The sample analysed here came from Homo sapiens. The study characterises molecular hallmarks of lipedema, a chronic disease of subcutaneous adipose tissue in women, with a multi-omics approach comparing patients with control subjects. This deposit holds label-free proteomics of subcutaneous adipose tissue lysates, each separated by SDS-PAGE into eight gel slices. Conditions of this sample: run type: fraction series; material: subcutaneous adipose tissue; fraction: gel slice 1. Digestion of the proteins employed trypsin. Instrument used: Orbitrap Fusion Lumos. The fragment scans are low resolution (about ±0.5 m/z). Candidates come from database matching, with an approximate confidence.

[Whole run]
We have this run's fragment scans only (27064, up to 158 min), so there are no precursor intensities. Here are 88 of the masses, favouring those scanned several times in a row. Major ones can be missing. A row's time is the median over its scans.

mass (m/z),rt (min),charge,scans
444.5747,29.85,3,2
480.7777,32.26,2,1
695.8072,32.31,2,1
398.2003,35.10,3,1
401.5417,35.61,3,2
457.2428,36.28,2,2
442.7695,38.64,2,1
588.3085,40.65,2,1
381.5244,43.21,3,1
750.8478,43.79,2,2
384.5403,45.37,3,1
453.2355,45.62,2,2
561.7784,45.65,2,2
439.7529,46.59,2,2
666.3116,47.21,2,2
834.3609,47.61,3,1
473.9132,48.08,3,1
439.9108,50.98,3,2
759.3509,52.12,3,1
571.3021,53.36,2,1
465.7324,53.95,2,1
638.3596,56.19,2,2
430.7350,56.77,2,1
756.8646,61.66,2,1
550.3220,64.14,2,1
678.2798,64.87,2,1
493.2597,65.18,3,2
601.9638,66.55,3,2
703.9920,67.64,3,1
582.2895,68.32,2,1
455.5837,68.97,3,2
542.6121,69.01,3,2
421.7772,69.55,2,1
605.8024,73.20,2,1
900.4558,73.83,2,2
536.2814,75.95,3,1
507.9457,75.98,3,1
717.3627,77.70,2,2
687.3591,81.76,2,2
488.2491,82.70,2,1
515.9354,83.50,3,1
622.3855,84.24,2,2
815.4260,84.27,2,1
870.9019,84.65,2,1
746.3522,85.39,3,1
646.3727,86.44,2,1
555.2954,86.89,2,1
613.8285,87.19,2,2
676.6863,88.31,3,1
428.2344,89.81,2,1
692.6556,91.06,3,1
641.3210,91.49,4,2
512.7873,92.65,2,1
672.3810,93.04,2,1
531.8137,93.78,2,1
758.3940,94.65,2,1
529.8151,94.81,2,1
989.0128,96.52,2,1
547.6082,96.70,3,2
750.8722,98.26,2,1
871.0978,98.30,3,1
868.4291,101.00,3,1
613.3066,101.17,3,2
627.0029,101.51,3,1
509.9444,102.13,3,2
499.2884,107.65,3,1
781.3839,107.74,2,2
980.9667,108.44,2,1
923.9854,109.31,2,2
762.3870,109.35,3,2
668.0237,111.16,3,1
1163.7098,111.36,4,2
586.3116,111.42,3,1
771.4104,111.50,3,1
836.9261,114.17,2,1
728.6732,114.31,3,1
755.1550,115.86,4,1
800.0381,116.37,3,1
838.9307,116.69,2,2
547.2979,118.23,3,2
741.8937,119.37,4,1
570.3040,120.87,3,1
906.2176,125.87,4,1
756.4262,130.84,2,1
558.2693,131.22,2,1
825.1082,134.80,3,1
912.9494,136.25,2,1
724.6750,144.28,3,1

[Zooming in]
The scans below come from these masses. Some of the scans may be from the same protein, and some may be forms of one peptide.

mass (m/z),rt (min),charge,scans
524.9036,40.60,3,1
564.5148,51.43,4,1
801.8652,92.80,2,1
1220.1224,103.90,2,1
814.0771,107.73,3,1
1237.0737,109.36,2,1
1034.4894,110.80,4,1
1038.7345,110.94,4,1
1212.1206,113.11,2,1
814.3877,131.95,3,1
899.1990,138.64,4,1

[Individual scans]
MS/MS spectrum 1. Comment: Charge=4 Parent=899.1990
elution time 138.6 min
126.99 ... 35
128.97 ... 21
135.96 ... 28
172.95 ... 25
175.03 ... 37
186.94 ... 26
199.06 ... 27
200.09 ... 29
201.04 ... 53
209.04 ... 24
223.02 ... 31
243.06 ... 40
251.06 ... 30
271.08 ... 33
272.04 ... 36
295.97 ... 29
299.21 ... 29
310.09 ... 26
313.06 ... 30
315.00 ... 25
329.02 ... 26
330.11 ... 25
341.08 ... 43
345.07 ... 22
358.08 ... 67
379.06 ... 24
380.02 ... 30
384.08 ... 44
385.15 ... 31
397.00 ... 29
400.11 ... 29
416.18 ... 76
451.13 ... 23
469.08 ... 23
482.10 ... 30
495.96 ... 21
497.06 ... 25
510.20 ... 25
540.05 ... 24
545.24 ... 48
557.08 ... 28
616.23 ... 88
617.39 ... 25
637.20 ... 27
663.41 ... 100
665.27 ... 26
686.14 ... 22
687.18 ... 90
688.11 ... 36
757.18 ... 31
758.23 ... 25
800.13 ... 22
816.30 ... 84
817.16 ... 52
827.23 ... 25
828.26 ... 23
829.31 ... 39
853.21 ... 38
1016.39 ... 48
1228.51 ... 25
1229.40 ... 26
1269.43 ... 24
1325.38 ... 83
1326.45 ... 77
Call: DAK(carb)QAEAILSNQEYTLAHLEPPDSLEAAEAGIR
Reliability: 0.90
Other contenders: none
Protein: Spectrin beta chain, erythrocytic (SPTB, P11277)
Peak labels: 663.41 y13^2+; 687.18 y7; 616.23 y6; 816.30 y8; 1325.38 y13; 1326.45 y13 M+1; 416.18 y4; 358.08 b3; 817.16 y8 M+1; 1016.39 y10; 545.24 y5; 341.08 b3-NH3; 175.03 y1; 688.11 y7 M+1; 271.08 y2-NH3; 757.18 b7 or b20^3+; 557.08 b5; 135.96 imm(Y); 186.94 b2; 1228.51 y12; 172.95 y3^2+; 617.39 y6 M+1; 540.05 b5-NH3; 379.06 b7^2+; 209.04 y4^2+; 469.08 b4-NH3; 345.07 y3; 686.14 b6

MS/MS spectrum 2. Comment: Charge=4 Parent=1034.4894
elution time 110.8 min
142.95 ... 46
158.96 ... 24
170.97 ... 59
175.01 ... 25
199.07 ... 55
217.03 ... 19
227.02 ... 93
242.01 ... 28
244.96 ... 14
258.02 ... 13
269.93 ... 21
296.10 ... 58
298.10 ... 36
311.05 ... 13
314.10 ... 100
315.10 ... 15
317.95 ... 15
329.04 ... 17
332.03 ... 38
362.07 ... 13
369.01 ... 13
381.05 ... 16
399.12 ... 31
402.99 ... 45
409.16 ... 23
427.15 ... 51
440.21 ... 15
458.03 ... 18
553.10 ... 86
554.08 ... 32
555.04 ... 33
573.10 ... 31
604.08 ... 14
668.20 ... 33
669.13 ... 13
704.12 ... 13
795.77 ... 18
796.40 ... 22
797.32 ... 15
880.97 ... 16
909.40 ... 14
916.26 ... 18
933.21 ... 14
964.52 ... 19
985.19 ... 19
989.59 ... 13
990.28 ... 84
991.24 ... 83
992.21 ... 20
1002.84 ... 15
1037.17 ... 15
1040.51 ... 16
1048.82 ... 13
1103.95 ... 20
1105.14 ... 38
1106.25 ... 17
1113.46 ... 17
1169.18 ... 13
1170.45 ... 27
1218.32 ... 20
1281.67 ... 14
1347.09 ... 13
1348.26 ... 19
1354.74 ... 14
Call: AVASEDMPESLPEAEQLLQQHAGIKDEIDGHQDSYQR
Reliability: 0.99
Other contenders: none
Protein: Spectrin beta chain, erythrocytic (SPTB, P11277)
Peak labels: 553.10 y4; 990.28 y8; 170.97 b2; 142.95 a2; 1105.14 y9; 668.20 y5; 554.08 y4 M+1; 573.10 b6; 242.01 b3; 175.01 y1; 1218.32 y10; 1103.95 y19-H2O^2+; 916.26 y7-NH3 or y16^2+; 458.03 b5; 795.77 y13^2+; 1106.25 y9 M+1; 329.04 b4; 880.97 y15^2+; 933.21 y7; 1354.74 y23^2+; 669.13 y5 M+1; 311.05 b4-H2O; 704.12 b7; 1048.82 y18^2+

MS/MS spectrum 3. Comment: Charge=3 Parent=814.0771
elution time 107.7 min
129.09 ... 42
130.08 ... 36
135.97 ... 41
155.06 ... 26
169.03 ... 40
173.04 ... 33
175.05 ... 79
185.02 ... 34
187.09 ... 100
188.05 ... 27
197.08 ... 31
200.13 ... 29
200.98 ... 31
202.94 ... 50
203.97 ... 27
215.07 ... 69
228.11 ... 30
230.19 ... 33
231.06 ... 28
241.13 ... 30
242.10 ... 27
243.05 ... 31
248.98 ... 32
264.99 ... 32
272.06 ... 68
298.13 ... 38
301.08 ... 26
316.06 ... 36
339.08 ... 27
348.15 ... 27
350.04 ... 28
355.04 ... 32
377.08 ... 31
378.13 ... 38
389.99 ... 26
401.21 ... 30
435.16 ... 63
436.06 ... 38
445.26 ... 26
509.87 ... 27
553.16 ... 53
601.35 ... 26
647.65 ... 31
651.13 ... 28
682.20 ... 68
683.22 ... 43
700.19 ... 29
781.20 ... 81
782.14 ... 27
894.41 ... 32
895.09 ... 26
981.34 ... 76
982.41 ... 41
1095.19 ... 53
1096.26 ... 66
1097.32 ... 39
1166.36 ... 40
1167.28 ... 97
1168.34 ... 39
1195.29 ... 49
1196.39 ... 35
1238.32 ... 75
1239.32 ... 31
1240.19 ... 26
Call: TLM(ox)TQIDGVNLAAN(deam)SLVESGHPR
Reliability: 0.75
Other contenders: TLM(ox)TQIDGVN(deam)LAANSLVESGHPR (prob. 0.10)
The fragments leave the site open.
Protein: Spectrin beta chain, erythrocytic (SPTB, P11277)
Peak labels for the leading candidate: 187.09 a2; 1167.28 y11; 781.20 y7; 175.05 y1; 981.34 y9; 1238.32 y12; 215.07 b2; 682.20 y6; 272.06 y2; 1096.26 y10; 553.16 y5; 982.41 y9 M+1; 1168.34 y11 M+1; 1097.32 y10 M+1; 894.41 y8; 1239.32 y12 M+1; 782.14 y7 M+1; 445.26 y13-H2O^3+ or b4-H2O; 389.99 y11^3+

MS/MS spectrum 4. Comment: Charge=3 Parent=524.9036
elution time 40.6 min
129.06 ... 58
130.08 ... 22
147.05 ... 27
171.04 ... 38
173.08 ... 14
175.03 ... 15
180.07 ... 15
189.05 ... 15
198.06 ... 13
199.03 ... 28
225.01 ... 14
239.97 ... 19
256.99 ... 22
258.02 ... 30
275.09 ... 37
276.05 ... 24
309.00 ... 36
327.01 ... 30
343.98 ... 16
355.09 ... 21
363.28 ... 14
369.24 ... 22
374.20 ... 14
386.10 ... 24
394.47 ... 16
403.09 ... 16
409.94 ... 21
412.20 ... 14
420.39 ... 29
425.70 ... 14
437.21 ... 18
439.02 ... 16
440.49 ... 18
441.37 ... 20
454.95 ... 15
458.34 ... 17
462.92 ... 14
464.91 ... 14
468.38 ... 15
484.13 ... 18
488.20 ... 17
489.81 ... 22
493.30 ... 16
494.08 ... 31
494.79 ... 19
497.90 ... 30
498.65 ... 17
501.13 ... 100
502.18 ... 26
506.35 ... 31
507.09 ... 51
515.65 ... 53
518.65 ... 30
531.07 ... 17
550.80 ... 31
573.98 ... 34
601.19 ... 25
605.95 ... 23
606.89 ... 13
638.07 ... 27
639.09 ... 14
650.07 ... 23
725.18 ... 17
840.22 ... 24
Call: ESQQLM(ox)DSHPEQK
Reliability: 0.99
Other contenders: none
Protein: Spectrin beta chain, erythrocytic (SPTB, P11277)
Peak labels: 501.13 y4; 129.06 y1-H2O; 275.09 y2; 494.08 y8^2+; 550.80 y9^2+; 258.02 y2-NH3; 327.01 b3-H2O; 199.03 b2-H2O; 147.05 y1; 638.07 y5; 502.18 y4 M+1; 840.22 y7; 386.10 y3-H2O; 484.13 y4-NH3; 725.18 y6; 468.38 b8^2+; 189.05 a2; 363.28 y6^2+; 639.09 y5 M+1

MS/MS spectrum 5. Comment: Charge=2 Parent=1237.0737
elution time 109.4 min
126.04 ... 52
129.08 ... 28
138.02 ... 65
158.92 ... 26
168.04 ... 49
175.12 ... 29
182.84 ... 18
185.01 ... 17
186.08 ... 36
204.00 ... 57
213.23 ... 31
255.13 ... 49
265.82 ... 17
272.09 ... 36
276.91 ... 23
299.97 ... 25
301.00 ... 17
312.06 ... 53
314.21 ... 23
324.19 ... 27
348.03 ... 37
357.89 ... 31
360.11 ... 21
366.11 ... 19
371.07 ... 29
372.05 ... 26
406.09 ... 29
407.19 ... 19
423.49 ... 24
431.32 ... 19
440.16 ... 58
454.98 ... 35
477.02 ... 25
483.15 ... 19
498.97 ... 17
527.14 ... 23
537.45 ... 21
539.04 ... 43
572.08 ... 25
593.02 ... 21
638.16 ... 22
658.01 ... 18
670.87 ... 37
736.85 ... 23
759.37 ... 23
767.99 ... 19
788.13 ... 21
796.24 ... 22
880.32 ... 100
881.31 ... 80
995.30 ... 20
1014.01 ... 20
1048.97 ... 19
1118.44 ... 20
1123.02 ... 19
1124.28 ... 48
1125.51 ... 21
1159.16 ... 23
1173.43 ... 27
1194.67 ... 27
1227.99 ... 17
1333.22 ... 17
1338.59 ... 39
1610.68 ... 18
Call: WLAEM(ox)EM(ox)PDTLEDLEVVQHR
Reliability: 0.99
Other contenders: none
Protein: Spectrin beta chain, erythrocytic (SPTB, P11277)
Peak labels: 880.32 y7; 440.16 y3; 312.06 y2; 1124.28 y9; 539.04 y4; 1338.59 y11; 272.09 a2; 371.07 b3; 175.12 y1; 299.97 b2; 638.16 y5; 995.30 y8; 1227.99 precursor-H2O^2+

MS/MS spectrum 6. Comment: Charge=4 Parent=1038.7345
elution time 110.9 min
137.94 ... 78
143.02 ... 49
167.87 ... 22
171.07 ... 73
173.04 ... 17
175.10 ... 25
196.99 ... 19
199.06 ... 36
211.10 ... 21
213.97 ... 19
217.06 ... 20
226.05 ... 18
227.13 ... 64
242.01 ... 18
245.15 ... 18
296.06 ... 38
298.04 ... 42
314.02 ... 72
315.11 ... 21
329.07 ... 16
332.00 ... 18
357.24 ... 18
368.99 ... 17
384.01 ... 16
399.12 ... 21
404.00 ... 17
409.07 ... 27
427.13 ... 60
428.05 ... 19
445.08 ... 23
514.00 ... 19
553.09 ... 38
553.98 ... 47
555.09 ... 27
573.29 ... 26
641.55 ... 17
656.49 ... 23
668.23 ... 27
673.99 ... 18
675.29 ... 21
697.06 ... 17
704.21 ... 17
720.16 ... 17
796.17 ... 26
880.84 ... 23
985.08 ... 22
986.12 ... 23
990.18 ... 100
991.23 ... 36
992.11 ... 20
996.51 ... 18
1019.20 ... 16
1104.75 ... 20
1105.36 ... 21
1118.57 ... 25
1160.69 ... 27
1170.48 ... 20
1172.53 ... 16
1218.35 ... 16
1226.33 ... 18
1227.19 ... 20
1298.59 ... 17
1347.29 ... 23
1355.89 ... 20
Call: AVASEDM(ox)PESLPEAEQLLQ(deam)QHAGIKDEIDGHQDSYQR
Reliability: 0.30
Other contenders: AVASEDM(ox)PESLPEAEQLLQQ(deam)HAGIKDEIDGHQDSYQR (prob. 0.30); AVASEDM(ox)PESLPEAEQ(deam)LLQQHAGIKDEIDGHQDSYQR (prob. 0.20); AVASEDM(ox)PESLPEAEQLLQQHAGIKDEIDGHQDSYQR as its M+1 isotope (prob. 0.10)
Protein: Spectrin beta chain, erythrocytic (SPTB, P11277)
Peak labels for the leading candidate: 990.18 y8; 171.07 b2; 143.02 a2; 553.09 y4; 991.23 y8 M+1; 668.23 y5; 796.17 y6; 573.29 b6; 175.10 y1; 880.84 y15^2+; 1347.29 y11; 985.08 y17^2+; 1105.36 y9; 1170.48 y20^2+; 213.97 a3; 242.01 b3; 720.16 b7; 1218.35 y10; 329.07 b4

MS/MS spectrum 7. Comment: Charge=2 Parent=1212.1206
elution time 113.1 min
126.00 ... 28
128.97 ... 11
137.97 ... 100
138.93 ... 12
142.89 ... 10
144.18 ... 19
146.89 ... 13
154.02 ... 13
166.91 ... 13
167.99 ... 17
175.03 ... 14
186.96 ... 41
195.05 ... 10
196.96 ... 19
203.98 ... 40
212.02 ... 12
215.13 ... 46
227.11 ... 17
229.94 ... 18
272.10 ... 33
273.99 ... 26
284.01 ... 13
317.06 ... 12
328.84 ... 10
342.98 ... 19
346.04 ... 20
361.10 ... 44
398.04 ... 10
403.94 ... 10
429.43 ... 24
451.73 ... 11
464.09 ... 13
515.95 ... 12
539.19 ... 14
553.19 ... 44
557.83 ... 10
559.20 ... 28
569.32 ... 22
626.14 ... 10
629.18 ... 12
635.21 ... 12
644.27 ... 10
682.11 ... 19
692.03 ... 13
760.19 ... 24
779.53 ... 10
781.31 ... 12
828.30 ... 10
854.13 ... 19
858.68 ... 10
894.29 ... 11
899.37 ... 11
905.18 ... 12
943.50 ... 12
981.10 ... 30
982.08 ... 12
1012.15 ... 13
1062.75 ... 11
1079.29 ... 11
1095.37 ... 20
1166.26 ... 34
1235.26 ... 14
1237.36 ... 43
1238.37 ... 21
Call: TLMTQIDGVNLAANSLVESGHPR
Reliability: 0.99
Other contenders: none
Protein: Spectrin beta chain, erythrocytic (SPTB, P11277)
Peak labels: 215.13 b2; 553.19 y5; 1237.36 y12; 186.96 a2; 1166.26 y11; 272.10 y2; 981.10 y9; 1238.37 y12 M+1; 1095.37 y10; 346.04 b3; 682.11 y6; 196.96 b2-H2O; 175.03 y1; 982.08 y9 M+1; 781.31 y7; 894.29 y8

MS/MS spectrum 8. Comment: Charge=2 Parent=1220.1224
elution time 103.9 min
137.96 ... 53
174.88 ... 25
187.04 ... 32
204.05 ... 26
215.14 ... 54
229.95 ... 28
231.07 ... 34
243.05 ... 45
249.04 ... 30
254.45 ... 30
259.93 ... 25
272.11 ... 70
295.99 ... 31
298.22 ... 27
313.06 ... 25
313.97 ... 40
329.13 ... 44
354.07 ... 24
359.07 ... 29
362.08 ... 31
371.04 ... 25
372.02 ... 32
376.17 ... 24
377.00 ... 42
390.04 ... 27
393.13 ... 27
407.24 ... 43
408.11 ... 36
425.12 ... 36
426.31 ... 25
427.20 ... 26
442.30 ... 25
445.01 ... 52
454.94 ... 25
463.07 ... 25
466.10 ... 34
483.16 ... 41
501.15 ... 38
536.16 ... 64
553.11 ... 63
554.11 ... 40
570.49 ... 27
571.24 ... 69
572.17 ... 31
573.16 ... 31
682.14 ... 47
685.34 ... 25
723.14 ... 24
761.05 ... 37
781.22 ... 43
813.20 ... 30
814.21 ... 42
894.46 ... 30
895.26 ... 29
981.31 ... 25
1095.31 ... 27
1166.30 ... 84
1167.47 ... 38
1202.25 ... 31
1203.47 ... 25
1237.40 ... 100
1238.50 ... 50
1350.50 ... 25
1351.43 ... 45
Relative to scan 7, the neutral mass is about 16.00 Da heavier. The peaks in common include scan 7's y5, y6, y7, y8, y9, y10, y11 and y12. Moved by the same mass: scan 7's b3 to 362.08.
Call: TLM(ox)TQIDGVNLAANSLVESGHPR
Reliability: 0.99
Other contenders: none
Protein: Spectrin beta chain, erythrocytic (SPTB, P11277)
Peak labels: 1237.40 y12; 1166.30 y11; 272.11 y2; 553.11 y5; 215.14 b2; 445.01 b4-H2O; 1238.50 y12 M+1; 682.14 y6; 781.22 y7; 1167.47 y11 M+1; 466.10 y4; 187.04 a2; 573.16 b5-H2O; 362.08 b3; 894.46 y8; 1095.31 y10; 174.88 y1; 463.07 b4; 1350.50 y13; 981.31 y9

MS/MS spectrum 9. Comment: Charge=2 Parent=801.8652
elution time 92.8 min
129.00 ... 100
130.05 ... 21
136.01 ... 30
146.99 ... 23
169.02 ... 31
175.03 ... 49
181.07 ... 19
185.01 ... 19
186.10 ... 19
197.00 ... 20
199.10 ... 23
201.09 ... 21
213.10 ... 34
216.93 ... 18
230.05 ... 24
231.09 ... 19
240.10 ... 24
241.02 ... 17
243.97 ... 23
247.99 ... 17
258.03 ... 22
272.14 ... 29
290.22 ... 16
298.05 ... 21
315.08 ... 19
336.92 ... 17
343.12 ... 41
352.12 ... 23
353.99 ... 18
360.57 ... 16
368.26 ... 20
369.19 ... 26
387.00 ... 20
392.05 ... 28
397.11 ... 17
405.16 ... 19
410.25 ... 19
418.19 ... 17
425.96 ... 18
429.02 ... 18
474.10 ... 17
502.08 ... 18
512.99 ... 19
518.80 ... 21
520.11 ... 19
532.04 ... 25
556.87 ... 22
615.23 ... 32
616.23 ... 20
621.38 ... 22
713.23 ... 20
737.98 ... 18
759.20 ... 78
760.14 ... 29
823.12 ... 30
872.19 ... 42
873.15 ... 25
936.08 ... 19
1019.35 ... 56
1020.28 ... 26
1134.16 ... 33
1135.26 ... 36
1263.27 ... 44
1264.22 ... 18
Call: KFEDFLGSM(ox)ENNR
Reliability: 0.90
Other contenders: none
Protein: Spectrin beta chain, erythrocytic (SPTB, P11277)
Peak labels: 175.03 y1; 823.12 y7; 532.04 y4; 258.03 b2-H2O; 387.00 b3-H2O; 936.08 y8; 520.11 b4; 405.16 b3; 502.08 b4-H2O; 737.98 y12^2+; 247.99 a2

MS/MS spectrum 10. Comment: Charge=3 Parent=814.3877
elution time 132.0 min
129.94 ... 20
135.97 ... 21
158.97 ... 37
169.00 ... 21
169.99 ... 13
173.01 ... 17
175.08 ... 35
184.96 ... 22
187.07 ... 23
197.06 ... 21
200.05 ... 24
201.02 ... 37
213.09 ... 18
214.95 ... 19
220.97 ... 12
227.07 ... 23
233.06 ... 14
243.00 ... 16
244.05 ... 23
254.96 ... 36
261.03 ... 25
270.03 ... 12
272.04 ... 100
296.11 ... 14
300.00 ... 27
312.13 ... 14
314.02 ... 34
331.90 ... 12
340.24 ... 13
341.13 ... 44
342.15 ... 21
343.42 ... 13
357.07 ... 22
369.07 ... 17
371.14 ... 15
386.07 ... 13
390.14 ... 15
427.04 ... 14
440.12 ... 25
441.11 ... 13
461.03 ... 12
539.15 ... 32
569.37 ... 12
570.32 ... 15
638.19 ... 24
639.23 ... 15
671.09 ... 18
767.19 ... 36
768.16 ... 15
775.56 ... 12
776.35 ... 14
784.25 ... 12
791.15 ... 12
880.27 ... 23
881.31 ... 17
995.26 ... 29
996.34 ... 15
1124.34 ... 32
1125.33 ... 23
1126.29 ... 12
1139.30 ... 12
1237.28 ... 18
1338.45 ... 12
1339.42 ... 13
Against scan 5, the neutral mass is about 31.99 Da lighter. Shared peaks include scan 5's y2, y3, y4, y5, y7, y8, y9 and y11.
Call: WLAEMEMPDTLEDLEVVQHR
Reliability: 0.99
Other contenders: none
Protein: Spectrin beta chain, erythrocytic (SPTB, P11277)
Peak labels: 272.04 a2; 158.97 imm(W); 767.19 y6; 175.08 y1; 539.15 y4; 1124.34 y9; 995.26 y8; 300.00 b2; 440.12 y3; 638.19 y5; 1125.33 y9 M+1; 880.27 y7; 768.16 y6 M+1; 996.34 y8 M+1; 371.14 b3; 312.13 y2; 1339.42 y11 M+1; 1338.45 y11; 270.03 y4^2+

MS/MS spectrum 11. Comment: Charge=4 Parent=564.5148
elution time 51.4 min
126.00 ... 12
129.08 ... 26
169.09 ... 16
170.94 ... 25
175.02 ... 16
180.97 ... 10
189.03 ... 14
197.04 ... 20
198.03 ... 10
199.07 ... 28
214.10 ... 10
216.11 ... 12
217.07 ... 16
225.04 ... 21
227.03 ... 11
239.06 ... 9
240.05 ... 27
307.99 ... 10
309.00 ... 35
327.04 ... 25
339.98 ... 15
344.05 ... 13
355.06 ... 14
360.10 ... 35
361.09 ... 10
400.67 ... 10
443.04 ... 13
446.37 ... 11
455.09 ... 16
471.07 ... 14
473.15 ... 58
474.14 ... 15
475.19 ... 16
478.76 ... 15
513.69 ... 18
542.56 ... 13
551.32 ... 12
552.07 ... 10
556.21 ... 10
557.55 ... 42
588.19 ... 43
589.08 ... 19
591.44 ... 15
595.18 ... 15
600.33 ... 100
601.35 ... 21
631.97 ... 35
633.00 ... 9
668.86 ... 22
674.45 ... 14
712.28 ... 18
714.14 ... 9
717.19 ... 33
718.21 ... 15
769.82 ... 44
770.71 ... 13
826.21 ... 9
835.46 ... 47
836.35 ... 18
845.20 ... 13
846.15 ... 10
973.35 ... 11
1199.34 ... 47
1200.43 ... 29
Call: ESQQLMDSHPEQKEDIGQR
Reliability: 0.99
Other contenders: none
Protein: Spectrin beta chain, erythrocytic (SPTB, P11277)
Peak labels: 600.33 y10^2+; 473.15 y4; 1199.34 y10; 835.46 y14^2+; 769.82 y13^2+ or b13^2+; 588.19 y5; 557.55 y14^3+; 360.10 y3; 717.19 y6 or b6; 1200.43 y10 M+1; 327.04 b3-H2O; 668.86 y11^2+; 589.08 y5 M+1; 712.28 y12^2+; 513.69 y13^3+ or b13^3+; 217.07 b2; 175.02 y1; 455.09 b4-H2O or y4-H2O; 595.18 y15^3+ or b15^3+; 474.14 y4 M+1; 189.03 a2; 845.20 y7; 973.35 y8; 446.37 y11^3+; 361.09 y3 M+1

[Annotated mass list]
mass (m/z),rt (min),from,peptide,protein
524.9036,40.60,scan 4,ESQQLM(ox)DSHPEQK,SPTB
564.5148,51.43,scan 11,ESQQLMDSHPEQKEDIGQR,SPTB
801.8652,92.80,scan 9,KFEDFLGSM(ox)ENNR,SPTB
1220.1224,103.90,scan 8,TLM(ox)TQIDGVNLAANSLVESGHPR,SPTB
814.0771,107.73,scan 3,TLM(ox)TQIDGVNLAAN(deam)SLVESGHPR (site uncertain),SPTB
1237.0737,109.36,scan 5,WLAEM(ox)EM(ox)PDTLEDLEVVQHR,SPTB
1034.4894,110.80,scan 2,AVASEDMPESLPEAEQLLQQHAGIKDEIDGHQDSYQR,SPTB
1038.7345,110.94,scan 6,AVASEDM(ox)PESLPEAEQLLQ(deam)QHAGIKDEIDGHQDSYQR (modification uncertain),SPTB
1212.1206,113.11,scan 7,TLMTQIDGVNLAANSLVESGHPR,SPTB
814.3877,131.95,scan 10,WLAEMEMPDTLEDLEVVQHR,SPTB
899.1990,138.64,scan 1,DAK(carb)QAEAILSNQEYTLAHLEPPDSLEAAEAGIR,SPTB

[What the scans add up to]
- Scans 1, 2, 3, 4, 5, 6, 7, 8, 9, 10 and 11: 7 peptides of Spectrin beta chain, erythrocytic (SPTB, P11277). These scans cover residues 870-889, 899-921, 1017-1035, 1083-1119 and 1176-1221 of its 2137 residues.